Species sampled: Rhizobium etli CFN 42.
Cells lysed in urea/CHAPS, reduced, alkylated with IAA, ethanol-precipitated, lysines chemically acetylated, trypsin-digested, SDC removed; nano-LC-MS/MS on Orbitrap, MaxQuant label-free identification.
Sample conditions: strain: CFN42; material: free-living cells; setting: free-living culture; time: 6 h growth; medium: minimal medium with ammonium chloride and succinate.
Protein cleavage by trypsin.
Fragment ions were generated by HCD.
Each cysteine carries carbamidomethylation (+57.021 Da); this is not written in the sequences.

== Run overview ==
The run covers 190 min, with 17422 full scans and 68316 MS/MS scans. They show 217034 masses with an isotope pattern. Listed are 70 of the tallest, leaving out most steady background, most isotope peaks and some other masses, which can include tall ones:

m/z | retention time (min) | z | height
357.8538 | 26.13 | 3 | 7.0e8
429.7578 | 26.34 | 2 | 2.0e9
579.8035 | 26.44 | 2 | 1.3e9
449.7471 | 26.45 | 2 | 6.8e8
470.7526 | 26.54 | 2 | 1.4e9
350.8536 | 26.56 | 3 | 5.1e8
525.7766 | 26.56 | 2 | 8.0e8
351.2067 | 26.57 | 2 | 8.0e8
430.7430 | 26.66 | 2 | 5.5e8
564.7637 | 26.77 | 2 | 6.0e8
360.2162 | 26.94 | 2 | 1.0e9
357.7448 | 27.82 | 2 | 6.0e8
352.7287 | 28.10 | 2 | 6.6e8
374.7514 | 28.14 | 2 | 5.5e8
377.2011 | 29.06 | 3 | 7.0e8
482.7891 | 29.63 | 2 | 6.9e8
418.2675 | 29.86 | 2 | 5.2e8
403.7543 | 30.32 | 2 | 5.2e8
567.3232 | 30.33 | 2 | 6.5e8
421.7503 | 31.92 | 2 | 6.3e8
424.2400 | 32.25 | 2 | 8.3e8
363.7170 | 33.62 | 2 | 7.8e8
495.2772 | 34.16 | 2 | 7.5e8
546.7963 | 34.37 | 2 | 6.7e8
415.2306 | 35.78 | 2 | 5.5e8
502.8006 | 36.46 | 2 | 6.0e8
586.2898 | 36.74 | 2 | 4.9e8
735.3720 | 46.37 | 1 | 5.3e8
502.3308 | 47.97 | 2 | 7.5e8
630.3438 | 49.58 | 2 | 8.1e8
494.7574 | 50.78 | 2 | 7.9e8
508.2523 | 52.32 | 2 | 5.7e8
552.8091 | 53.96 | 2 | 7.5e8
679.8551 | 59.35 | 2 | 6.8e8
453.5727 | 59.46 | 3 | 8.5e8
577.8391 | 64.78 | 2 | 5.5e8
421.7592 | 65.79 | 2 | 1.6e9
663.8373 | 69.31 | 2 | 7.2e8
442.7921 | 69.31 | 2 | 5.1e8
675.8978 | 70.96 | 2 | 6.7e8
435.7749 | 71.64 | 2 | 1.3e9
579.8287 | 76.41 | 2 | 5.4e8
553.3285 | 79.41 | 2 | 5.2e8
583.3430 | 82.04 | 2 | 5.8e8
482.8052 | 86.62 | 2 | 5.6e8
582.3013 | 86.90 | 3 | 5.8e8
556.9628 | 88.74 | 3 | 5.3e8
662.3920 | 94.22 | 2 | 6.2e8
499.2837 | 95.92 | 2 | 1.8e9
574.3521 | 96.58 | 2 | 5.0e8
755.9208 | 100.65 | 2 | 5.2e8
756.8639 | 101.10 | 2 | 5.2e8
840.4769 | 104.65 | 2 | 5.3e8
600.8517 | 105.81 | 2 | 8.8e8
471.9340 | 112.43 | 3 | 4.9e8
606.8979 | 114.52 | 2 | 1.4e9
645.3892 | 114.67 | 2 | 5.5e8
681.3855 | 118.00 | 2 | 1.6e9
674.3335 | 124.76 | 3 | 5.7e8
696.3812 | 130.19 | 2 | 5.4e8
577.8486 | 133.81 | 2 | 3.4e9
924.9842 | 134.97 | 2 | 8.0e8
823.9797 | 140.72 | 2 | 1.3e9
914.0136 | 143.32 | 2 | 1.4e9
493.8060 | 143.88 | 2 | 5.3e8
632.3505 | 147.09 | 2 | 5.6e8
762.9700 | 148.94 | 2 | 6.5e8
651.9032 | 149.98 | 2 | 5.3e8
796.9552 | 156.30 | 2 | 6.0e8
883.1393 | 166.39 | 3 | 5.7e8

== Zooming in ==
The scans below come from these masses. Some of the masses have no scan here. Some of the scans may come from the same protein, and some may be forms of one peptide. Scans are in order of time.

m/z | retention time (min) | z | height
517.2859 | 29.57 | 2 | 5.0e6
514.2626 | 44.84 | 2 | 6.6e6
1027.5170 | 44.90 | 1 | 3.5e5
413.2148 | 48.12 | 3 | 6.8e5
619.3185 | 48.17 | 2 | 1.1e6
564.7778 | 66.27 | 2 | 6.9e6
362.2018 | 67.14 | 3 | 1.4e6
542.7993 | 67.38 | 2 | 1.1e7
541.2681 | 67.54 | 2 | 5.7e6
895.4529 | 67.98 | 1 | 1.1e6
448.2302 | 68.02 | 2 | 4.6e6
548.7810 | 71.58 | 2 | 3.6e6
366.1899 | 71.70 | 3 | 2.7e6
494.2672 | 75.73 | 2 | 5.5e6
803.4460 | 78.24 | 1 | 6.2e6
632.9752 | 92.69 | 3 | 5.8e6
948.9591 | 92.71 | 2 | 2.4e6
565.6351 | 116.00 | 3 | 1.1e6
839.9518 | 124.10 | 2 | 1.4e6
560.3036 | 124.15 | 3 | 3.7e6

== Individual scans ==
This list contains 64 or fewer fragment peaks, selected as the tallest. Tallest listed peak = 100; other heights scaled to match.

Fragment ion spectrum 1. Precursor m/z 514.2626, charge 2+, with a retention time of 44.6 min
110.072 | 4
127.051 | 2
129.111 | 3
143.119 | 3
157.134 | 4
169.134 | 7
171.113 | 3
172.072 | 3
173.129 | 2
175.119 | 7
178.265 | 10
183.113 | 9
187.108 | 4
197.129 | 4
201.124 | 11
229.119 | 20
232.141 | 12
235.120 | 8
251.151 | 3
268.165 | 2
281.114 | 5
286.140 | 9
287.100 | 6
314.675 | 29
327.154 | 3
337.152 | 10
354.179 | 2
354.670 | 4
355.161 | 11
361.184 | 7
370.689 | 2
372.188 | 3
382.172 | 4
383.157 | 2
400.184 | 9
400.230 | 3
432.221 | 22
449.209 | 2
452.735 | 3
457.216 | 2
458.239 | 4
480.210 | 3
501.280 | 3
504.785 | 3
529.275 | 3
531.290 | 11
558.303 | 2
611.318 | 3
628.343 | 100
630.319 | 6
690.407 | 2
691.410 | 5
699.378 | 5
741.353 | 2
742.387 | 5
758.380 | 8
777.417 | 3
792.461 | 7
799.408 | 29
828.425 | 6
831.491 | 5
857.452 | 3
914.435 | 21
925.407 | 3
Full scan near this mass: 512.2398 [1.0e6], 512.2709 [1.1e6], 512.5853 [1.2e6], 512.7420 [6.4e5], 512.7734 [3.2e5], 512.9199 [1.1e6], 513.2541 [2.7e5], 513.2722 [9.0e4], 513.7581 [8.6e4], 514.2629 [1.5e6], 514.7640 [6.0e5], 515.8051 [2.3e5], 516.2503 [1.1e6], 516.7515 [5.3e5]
Ions assigned: {"int VA-CO": 143.119, "int PV-CO": 169.134, "int VA": 171.113, "int GN": 172.072, "y1": 175.119, "int PV": 197.129, "a2": 201.124, "b2": 229.119, "y2": 232.141, "int PVA": 268.165, "b3": 286.140, "int DGN": 287.100, "y6++": 314.675, "y3": 361.184, "a4": 372.188, "b4-H2O": 382.172, "b4-NH3": 383.157, "b4": 400.184, "y4": 432.221, "y9-NH3++": 449.209, "b5-NH3": 480.210, "y5": 531.290, "y6-NH3": 611.318, "y6": 628.343, "y7": 742.387, "y8": 799.408, "y9": 914.435}
First choice: LDGNPVAEGR
Certainty: 0.99
Runners-up: -
Protein: Uronate isomerase (uxaC, Q2KE20)
Probably co-isolated: VTEGLAPGER (2+, m/z 514.77): y4 458.239, y5 529.275, y7 699.378, y8 828.425

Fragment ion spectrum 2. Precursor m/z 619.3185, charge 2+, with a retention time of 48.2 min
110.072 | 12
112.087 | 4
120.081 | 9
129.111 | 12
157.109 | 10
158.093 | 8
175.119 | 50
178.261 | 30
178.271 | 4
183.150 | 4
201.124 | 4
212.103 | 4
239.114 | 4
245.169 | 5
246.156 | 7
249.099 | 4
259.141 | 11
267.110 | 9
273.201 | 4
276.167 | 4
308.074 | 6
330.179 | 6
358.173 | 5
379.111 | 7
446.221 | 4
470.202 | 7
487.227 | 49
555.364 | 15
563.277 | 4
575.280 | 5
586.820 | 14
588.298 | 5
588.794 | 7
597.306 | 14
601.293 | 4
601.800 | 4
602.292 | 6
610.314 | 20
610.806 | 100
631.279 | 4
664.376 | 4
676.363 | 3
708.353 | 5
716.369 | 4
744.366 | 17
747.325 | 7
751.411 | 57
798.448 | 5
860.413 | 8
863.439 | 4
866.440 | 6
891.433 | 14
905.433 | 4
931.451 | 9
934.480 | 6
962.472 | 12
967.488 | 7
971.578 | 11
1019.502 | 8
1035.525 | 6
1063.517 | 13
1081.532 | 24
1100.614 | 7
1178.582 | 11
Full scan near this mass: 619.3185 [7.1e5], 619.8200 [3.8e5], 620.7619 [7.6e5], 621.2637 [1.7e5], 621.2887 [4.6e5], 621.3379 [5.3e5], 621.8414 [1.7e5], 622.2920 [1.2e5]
Ions assigned: {"Imm-R-NH3": 112.087, "Imm-F": 120.081, "y1-H2O": 157.109, "y1-NH3": 158.093, "y1": 175.119, "y2-NH3": 259.141, "y2": 276.167, "y3-NH3": 330.179, "b8++": 446.221, "b4-NH3": 470.202, "b4": 487.227, "parent-H2O++": 610.314, "parent-NH3++": 610.806, "b6": 631.279, "y6": 664.376, "a7": 716.369, "b7": 744.366, "y7": 751.411, "a8": 863.439, "y8": 866.440, "b8": 891.433, "a9": 934.480, "b9": 962.472, "y9": 967.488, "a10": 1035.525, "b10": 1063.517, "y10": 1081.532}
First choice: RNTDSGLFATR
Certainty: 0.99
Runners-up: -
Protein: Uronate isomerase (uxaC, Q2KE20)

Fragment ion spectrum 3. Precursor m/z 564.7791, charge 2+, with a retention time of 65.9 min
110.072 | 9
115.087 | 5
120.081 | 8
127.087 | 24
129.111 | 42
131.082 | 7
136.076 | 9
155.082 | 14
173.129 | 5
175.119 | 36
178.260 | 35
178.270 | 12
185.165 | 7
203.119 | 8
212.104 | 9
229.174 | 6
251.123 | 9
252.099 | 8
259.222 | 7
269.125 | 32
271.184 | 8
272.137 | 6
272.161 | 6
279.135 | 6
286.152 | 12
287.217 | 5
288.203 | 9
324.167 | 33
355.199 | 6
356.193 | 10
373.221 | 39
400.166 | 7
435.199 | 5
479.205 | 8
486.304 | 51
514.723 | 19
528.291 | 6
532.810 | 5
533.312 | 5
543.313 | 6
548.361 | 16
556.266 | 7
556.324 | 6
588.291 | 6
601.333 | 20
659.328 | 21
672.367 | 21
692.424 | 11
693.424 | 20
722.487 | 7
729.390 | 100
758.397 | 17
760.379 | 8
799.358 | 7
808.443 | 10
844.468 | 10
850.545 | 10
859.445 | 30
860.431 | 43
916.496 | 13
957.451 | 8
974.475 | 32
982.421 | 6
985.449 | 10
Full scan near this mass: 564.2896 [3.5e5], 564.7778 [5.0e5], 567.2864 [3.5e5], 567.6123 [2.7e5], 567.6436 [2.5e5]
Ions assigned: {"a2": 127.087, "b2": 155.082, "y1": 175.119, "int PN": 212.104, "b3-NH3": 252.099, "b3": 269.125, "y3-NH3": 356.193, "y3": 373.221, "b4": 400.166, "y4": 486.304, "parent-NH3++": 556.266, "y5": 601.333, "y6": 672.367, "y7": 729.390, "y8": 860.431, "y9-NH3": 957.451, "y9": 974.475}
First choice: GPNMGADIPTR
Certainty: 0.99
Runners-up: -
Protein: Uronate isomerase (uxaC, Q2KE20)

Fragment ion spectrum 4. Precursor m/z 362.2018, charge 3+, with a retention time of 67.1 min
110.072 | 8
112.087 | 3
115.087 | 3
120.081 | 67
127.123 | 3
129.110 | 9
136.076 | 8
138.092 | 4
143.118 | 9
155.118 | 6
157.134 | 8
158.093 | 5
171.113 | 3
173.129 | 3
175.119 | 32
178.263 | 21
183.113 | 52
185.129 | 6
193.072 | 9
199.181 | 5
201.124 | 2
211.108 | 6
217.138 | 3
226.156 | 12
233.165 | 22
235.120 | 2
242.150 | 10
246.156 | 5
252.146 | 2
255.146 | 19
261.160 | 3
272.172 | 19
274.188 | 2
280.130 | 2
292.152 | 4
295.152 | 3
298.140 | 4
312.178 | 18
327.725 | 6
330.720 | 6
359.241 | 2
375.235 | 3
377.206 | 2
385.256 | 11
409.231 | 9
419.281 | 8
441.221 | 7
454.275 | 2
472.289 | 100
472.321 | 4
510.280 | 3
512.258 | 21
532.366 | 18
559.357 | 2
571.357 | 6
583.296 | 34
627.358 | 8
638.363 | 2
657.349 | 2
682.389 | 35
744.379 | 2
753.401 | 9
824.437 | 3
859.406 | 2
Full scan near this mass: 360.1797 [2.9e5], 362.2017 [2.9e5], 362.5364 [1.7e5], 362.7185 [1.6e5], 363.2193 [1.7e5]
Ions assigned: {"Imm-H": 110.072, "Imm-R-NH3": 112.087, "Imm-F": 120.081, "y1-NH3": 158.093, "y1": 175.119, "a2": 233.165, "int LAG": 242.150, "b2": 261.160, "y5++": 292.152, "y2-NH3": 295.152, "y2": 312.178, "y7++": 377.206, "y3": 441.221, "y4": 512.258, "y5": 583.296, "y7": 753.401, "y8": 824.437}
First choice: FLAGLAAEHR
Certainty: 0.99
Runners-up: -
Protein: Uronate isomerase (uxaC, Q2KE20)

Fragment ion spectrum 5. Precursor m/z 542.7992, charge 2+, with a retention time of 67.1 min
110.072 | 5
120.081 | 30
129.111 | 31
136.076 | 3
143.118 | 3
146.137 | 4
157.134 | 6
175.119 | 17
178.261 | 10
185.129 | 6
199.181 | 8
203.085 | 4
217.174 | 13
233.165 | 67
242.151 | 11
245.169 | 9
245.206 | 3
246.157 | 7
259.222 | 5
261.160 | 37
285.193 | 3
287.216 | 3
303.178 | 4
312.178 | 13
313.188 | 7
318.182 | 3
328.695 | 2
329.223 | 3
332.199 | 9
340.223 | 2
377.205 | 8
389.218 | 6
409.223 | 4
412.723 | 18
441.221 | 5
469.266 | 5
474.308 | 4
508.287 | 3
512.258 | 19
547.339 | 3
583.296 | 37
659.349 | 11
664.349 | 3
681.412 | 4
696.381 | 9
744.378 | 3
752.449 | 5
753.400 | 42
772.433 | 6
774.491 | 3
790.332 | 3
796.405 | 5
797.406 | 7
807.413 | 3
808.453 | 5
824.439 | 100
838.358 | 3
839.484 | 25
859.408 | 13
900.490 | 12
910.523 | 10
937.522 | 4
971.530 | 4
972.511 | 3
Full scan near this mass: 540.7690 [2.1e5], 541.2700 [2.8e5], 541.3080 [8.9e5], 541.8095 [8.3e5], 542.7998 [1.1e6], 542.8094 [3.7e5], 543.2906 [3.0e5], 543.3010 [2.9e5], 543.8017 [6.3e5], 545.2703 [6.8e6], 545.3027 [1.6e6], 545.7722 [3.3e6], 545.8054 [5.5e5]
Same neutral mass as scan 4, in a different charge state and at about the same time. The peaks in common include scan 4's y1, y2, y3, y4, y5, y7, y7++ and y8.
Ions assigned: {"Imm-H": 110.072, "Imm-F": 120.081, "int LA-CO": 157.134, "y1": 175.119, "int LA": 185.129, "a2": 233.165, "int LAG": 242.151, "b2": 261.160, "y2": 312.178, "int AGLA": 313.188, "b3": 332.199, "y7++": 377.205, "b4": 389.218, "y8++": 412.723, "y3": 441.221, "y9++": 469.266, "y4": 512.258, "y5": 583.296, "y6": 696.381, "y7": 753.400, "y8-NH3": 807.413, "y8": 824.439, "y9": 937.522}
First choice: FLAGLAAEHR
Certainty: 0.99
Runners-up: -
Protein: Uronate isomerase (uxaC, Q2KE20)

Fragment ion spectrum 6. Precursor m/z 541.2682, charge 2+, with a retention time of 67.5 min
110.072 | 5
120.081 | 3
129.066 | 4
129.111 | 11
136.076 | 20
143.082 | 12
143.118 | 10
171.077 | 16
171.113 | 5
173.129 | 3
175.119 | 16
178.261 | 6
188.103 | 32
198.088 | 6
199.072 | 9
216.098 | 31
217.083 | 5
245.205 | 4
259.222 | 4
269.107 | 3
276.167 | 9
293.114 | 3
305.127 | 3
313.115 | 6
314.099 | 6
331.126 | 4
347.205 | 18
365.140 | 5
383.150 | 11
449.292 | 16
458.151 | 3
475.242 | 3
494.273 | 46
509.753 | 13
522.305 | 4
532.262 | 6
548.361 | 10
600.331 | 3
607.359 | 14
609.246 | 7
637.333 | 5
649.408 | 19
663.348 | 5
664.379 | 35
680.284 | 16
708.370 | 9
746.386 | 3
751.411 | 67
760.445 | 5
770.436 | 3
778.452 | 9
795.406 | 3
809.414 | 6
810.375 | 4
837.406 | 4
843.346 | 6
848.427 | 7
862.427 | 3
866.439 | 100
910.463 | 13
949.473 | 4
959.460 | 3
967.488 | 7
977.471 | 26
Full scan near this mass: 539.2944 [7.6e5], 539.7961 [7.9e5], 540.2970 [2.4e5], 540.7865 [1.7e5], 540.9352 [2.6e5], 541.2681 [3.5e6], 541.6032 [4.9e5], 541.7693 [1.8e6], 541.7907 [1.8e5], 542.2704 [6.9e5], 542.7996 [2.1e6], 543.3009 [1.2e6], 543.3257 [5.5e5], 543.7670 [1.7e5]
Relative to scan 2, the neutral mass is about 156.10 Da lighter. Recurring here: that scan's y1, y2, y6, y7, y8 and y9. Shifted by that mass: scan 2's b4 to 331.126 (b3 here).
Ions assigned: {"Imm-F": 120.081, "int GL-CO": 143.118, "int GL": 171.113, "y1": 175.119, "a2": 188.103, "b2-H2O": 198.088, "b2-NH3": 199.072, "b2": 216.098, "int TD": 217.083, "y2": 276.167, "b3-H2O": 313.115, "b3-NH3": 314.099, "b3": 331.126, "y3": 347.205, "b5-NH3": 458.151, "y9-H2O++": 475.242, "y4": 494.273, "parent-H2O++": 532.262, "y5": 607.359, "y6": 664.379, "y7": 751.411, "y8-H2O": 848.427, "y8": 866.439, "y9-H2O": 949.473, "y9": 967.488}
First choice: NTDSGLFATR
Certainty: 0.99
Runners-up: -
Protein: Uronate isomerase (uxaC, Q2KE20)

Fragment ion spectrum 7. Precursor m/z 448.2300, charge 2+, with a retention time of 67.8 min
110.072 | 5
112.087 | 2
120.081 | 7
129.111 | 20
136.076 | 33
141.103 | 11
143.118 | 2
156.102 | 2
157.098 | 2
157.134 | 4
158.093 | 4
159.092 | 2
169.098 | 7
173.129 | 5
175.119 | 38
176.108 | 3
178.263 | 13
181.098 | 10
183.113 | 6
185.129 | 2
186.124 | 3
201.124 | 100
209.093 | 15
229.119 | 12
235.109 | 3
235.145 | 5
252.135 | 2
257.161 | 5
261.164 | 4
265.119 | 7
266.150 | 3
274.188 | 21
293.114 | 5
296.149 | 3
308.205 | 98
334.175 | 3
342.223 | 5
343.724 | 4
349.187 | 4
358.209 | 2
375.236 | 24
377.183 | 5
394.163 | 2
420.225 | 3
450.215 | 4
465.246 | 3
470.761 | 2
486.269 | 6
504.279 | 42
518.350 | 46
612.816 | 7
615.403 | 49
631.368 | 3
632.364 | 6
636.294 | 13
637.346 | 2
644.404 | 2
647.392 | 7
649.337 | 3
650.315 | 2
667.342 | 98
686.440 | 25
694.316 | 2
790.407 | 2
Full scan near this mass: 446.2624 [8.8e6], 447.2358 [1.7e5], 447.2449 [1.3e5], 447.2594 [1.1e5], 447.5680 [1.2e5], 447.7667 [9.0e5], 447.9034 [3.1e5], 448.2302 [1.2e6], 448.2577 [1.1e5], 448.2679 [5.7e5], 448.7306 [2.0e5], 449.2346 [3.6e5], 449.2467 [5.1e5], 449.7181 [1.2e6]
Ions assigned: {"Imm-R-NH3": 112.087, "Imm-Y": 136.076, "y1-NH3": 158.093, "y1": 175.119, "a2": 201.124, "b2": 229.119, "y2-NH3": 257.161, "int YE-CO": 265.119, "y2": 274.188, "int YE": 293.114, "y5++": 334.175, "y3-NH3": 358.209, "y3": 375.236, "int YET": 394.163, "y4-H2O": 486.269, "y4": 504.279, "y5-H2O": 649.337, "y5-NH3": 650.315, "y5": 667.342}
First choice: DLYETVR
Certainty: 0.90
Runners-up: -
Protein: Uronate isomerase (uxaC, Q2KE20)

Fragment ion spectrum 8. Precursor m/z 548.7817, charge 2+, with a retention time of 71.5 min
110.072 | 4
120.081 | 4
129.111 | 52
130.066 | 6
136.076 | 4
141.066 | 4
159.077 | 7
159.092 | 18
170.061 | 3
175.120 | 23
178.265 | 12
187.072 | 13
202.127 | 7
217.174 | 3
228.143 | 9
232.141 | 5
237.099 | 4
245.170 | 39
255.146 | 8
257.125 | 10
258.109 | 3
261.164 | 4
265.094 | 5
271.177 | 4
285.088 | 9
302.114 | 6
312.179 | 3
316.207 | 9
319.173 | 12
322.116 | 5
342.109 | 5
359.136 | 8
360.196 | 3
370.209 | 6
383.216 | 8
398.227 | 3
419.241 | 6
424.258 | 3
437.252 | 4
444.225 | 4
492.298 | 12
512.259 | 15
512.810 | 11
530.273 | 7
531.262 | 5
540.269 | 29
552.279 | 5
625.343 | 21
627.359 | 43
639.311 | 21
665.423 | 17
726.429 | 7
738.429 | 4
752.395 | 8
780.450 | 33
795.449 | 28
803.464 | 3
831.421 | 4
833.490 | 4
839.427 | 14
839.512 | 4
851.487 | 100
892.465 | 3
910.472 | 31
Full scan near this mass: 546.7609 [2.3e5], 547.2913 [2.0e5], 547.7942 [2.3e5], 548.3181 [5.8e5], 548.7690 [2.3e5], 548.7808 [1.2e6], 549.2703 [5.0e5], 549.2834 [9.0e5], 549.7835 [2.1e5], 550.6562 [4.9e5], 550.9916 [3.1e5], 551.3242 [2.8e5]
Ions assigned: {"Imm-H": 110.072, "Imm-W": 159.092, "y1": 175.120, "b2": 302.114, "y2": 312.179, "b3": 359.136, "y3": 383.216, "y7++": 398.227, "y4": 512.259, "parent-NH3++": 540.269, "y5": 625.343, "y6": 738.429, "y7": 795.449, "y8-H2O": 892.465, "y8": 910.472}
First choice: WDGLIEAHR
Certainty: 0.99
Runners-up: -
Protein: Uronate isomerase (uxaC, Q2KE20)

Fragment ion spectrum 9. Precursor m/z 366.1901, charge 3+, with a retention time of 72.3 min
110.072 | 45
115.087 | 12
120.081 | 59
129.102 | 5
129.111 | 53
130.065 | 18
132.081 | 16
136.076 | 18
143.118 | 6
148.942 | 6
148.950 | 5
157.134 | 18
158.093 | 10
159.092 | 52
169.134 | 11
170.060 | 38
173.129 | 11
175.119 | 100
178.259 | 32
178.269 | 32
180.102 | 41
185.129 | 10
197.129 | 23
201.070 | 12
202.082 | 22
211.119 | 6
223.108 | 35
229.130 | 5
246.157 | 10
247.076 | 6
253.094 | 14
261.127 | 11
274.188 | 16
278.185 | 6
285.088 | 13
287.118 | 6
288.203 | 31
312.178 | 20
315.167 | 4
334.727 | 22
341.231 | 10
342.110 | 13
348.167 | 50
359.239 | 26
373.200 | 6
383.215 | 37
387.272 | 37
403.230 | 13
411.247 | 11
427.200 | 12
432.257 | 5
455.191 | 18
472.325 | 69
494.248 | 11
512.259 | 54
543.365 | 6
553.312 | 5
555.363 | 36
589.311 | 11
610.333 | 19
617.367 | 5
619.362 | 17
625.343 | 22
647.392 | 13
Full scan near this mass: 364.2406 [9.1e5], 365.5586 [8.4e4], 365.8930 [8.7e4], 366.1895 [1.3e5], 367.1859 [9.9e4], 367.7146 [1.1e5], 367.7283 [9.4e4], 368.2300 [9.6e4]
The same neutral mass as scan 8, in a different charge state. The peaks in common include that scan's y1, y2, y3, y4 and y5.
Ions assigned: {"Imm-H": 110.072, "y1-NH3": 158.093, "Imm-W": 159.092, "y1": 175.119, "y2": 312.178, "y3": 383.215, "y4-H2O": 494.248, "y4": 512.259, "y5": 625.343}
First choice: WDGLIEAHR
Certainty: 0.99
Runners-up: -
Protein: Uronate isomerase (uxaC, Q2KE20)

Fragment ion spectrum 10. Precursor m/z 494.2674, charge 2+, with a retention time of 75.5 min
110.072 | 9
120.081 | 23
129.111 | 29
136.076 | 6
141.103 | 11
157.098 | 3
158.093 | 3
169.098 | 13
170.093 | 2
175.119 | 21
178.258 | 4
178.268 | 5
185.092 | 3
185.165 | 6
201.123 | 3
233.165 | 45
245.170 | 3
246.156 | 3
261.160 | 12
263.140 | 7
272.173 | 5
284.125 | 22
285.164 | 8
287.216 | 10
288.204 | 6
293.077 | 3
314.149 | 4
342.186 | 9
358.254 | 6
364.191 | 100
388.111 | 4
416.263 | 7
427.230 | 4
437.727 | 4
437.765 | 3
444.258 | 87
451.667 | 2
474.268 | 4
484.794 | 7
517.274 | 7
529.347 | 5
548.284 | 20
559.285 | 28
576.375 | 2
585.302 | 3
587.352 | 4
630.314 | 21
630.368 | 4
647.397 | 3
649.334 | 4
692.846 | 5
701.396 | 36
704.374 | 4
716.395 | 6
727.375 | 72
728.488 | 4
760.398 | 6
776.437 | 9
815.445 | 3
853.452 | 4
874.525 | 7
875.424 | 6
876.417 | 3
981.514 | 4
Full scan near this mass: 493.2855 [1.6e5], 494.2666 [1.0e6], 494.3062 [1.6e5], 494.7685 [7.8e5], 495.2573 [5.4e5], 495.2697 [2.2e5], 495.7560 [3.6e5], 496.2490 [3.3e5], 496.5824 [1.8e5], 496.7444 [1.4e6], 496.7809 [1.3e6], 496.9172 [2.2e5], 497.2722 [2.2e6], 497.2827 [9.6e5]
Ions assigned: {"Imm-F": 120.081, "int PA-CO": 141.103, "y1-NH3": 158.093, "int PA": 169.098, "y1": 175.119, "a2": 233.165, "b2": 261.160, "int PAD": 284.125, "y7++": 364.191, "y4-NH3": 427.230, "y8++": 437.727, "y4": 444.258, "y5": 559.285, "y7": 727.375}
First choice: LFPADPATR
Certainty: 0.95
Runners-up: -
Protein: Uronate isomerase (uxaC, Q2KE20)

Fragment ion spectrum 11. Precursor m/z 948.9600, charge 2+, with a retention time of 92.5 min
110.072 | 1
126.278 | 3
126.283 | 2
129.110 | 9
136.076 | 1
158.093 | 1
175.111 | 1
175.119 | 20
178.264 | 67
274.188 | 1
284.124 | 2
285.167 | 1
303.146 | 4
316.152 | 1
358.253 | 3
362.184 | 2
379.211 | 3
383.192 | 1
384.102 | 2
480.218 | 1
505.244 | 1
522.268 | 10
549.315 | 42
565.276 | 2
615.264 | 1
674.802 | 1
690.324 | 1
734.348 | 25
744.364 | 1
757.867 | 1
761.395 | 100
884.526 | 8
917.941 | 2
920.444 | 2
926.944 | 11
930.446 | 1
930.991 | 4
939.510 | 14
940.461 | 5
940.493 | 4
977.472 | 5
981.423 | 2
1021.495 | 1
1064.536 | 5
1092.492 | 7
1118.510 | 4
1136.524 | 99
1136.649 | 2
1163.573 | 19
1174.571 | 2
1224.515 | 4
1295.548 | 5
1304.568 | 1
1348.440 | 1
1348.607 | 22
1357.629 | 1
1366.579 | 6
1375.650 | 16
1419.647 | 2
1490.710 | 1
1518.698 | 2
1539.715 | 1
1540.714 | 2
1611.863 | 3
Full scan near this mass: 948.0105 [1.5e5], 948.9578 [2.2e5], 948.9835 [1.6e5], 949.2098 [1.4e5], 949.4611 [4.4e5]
Ions assigned: {"Imm-Y": 136.076, "y1-NH3": 158.093, "a2": 175.111, "y1": 175.119, "int PDA": 284.124, "int VTD": 316.152, "y3-NH3": 362.184, "y3": 379.211, "int PDAV": 383.192, "b4-NH3": 505.244, "b4": 522.268, "y5": 549.315, "int PDSVTD": 615.264, "b12++": 674.802, "b6": 734.348, "y7-NH3": 744.364, "y14-NH3++": 757.867, "y7": 761.395, "b8": 920.444, "y9": 977.472, "b9": 1021.495, "b10-H2O": 1118.510, "b10": 1136.524, "y11": 1163.573, "b12": 1348.607, "y13-H2O": 1357.629, "y13": 1375.650, "b13": 1419.647, "a14": 1490.710, "b14": 1518.698}
First choice: TTYRPDSVTDPDAVGFR
Certainty: 0.99
Runners-up: -
Protein: Uronate isomerase (uxaC, Q2KE20)

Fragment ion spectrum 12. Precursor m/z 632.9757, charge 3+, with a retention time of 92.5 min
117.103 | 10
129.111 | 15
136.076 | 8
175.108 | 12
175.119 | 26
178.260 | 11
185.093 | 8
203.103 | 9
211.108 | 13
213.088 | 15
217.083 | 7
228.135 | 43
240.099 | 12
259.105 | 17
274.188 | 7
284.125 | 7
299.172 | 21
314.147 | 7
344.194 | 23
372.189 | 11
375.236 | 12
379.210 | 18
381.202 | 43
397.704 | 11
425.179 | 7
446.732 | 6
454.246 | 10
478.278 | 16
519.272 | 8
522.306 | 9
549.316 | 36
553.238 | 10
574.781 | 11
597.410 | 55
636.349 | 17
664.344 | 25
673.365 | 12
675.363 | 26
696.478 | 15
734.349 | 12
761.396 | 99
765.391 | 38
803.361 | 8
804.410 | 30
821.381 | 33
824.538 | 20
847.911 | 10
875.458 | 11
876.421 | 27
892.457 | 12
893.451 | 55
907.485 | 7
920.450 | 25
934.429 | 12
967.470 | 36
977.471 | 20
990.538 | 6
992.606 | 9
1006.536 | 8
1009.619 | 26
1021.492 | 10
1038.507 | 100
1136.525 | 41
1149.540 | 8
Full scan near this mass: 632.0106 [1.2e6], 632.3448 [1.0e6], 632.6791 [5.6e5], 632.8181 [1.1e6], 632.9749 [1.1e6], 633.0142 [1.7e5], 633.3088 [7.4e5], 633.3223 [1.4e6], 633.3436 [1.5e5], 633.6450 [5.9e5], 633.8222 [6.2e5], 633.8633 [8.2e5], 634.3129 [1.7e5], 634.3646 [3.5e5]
The same neutral mass as scan 11, in a different charge state and at about the same time. Recurring here: scan 11's b8, b9, b10, y1, y3, y5, y7 and y9.
Ions assigned: {"Imm-Y": 136.076, "a2": 175.108, "y1": 175.119, "b2-H2O": 185.093, "b2": 203.103, "int AVG": 228.135, "int PDA": 284.125, "y3": 379.210, "y7++": 381.202, "y4": 478.278, "y5": 549.316, "y6": 664.344, "b6": 734.349, "y7": 761.396, "b7": 821.381, "y15++": 847.911, "y8": 876.421, "a8": 892.457, "b8": 920.450, "y9": 977.471, "b9": 1021.492, "b10": 1136.525}
First choice: TTYRPDSVTDPDAVGFR
Certainty: 0.99
Runners-up: -
Protein: Uronate isomerase (uxaC, Q2KE20)
Probably co-isolated: SGGGLQENFTVR (2+, m/z 632.82): b4 259.105, y2 274.188, b5 372.189, y3 375.236, y4 522.306, y5 636.349, y6 765.391, y7 893.451, y8 1006.536

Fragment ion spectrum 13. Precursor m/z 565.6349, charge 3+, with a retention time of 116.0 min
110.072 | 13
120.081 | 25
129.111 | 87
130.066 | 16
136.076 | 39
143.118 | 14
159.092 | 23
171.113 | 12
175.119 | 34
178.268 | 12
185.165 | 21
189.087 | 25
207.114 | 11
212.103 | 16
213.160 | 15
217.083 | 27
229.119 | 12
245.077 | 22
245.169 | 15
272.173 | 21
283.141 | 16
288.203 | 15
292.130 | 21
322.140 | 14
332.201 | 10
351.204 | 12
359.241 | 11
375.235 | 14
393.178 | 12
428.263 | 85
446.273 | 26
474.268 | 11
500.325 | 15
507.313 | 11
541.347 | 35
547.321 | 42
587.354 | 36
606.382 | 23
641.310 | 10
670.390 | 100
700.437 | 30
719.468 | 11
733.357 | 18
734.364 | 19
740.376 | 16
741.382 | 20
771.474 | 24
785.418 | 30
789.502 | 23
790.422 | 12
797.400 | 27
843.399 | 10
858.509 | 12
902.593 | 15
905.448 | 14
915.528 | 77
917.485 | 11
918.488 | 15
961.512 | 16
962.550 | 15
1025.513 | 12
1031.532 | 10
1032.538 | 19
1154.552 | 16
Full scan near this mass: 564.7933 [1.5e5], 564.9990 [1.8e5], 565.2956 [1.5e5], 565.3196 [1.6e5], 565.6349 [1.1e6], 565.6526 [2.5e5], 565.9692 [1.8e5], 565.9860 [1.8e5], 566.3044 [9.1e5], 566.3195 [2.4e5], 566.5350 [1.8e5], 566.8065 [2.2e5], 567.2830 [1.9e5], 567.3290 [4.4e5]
Ions assigned: {"Imm-H": 110.072, "y1": 175.119, "y2": 272.173, "y4": 428.263, "y5": 541.347, "b6": 641.310, "y6": 670.390, "b7": 740.376, "y7": 785.418, "b8": 797.400, "b10-CH4SO": 961.512, "b10": 1025.513, "b11": 1154.552}
First choice: M(ox)LHSVGVGLDELGVPR
Certainty: 0.99
Runners-up: -
Protein: Uronate isomerase (uxaC, Q2KE20)
Probably co-isolated: SEGSAILDAIR (2+, m/z 566.30): b2 217.083, y2 288.203, y3 359.241, y4 474.268, y5 587.354, y6 700.437, y7 771.474, y8 858.509, y9 915.528

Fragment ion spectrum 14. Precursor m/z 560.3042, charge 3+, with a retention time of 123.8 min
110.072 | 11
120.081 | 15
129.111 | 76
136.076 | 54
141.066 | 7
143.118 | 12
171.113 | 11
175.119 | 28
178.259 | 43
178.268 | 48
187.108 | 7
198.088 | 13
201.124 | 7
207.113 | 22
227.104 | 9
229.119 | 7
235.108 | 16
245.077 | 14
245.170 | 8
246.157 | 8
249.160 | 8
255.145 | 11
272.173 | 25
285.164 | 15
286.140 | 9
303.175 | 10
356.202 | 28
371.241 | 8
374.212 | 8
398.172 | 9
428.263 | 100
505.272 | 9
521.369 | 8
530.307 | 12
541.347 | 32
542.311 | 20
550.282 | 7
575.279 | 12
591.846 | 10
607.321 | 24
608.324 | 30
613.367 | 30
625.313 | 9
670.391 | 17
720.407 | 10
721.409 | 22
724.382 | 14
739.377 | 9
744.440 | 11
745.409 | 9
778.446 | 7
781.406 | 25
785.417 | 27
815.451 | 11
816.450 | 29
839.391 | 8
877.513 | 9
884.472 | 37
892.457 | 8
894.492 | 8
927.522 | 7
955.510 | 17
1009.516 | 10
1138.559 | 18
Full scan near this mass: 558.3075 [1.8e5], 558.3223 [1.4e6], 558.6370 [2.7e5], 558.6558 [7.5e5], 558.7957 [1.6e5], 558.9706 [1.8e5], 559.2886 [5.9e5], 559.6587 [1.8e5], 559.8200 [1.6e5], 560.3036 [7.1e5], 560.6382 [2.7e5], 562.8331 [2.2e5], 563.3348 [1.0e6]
Relative to scan 13, the neutral mass is about 15.99 Da lighter. The peaks in common include scan 13's y1, y2, y4, y5, y6 and y7. Shifted by that mass: scan 13's b6 to 625.313, b7 to 724.382, b8 to 781.406, b10 to 1009.516, b11 to 1138.559.
Ions assigned: {"Imm-H": 110.072, "y1": 175.119, "y2-NH3": 255.145, "y2": 272.173, "int GLD": 286.140, "y3": 371.241, "y4": 428.263, "y5": 541.347, "b5-H2O": 550.282, "b6": 625.313, "y6": 670.391, "b7": 724.382, "b8": 781.406, "y7": 785.417, "b9": 894.492, "b10": 1009.516, "b11": 1138.559}
First choice: MLHSVGVGLDELGVPR
Certainty: 0.99
Runners-up: -
Protein: Uronate isomerase (uxaC, Q2KE20)

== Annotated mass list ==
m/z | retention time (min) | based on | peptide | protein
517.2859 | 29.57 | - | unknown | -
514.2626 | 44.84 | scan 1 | LDGNPVAEGR | uxaC
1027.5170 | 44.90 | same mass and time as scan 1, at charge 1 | LDGNPVAEGR | uxaC
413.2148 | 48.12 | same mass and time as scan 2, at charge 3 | RNTDSGLFATR | uxaC
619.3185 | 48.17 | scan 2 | RNTDSGLFATR | uxaC
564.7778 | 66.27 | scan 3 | GPNMGADIPTR | uxaC
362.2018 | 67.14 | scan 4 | FLAGLAAEHR | uxaC
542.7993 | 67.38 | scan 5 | FLAGLAAEHR | uxaC
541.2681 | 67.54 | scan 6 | NTDSGLFATR | uxaC
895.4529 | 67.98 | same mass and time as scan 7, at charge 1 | DLYETVR | uxaC
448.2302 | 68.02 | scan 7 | DLYETVR | uxaC
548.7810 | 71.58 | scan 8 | WDGLIEAHR | uxaC
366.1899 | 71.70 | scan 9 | WDGLIEAHR | uxaC
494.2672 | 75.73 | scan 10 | LFPADPATR | uxaC
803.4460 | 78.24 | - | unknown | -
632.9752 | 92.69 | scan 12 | TTYRPDSVTDPDAVGFR | uxaC
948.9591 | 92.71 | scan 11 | TTYRPDSVTDPDAVGFR | uxaC
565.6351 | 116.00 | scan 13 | M(ox)LHSVGVGLDELGVPR | uxaC
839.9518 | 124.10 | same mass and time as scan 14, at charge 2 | MLHSVGVGLDELGVPR | uxaC
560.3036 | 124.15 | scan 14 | MLHSVGVGLDELGVPR | uxaC

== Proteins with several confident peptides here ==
- Scans 1, 2, 3, 4, 5, 6, 7, 8, 9, 10, 11, 12, 13 and 14: 10 peptides of Uronate isomerase (uxaC, Q2KE20). These scans cover residues 13-21, 26-32, 71-96, 194-210, 227-235, 313-334 and 438-447 of its 471 residues.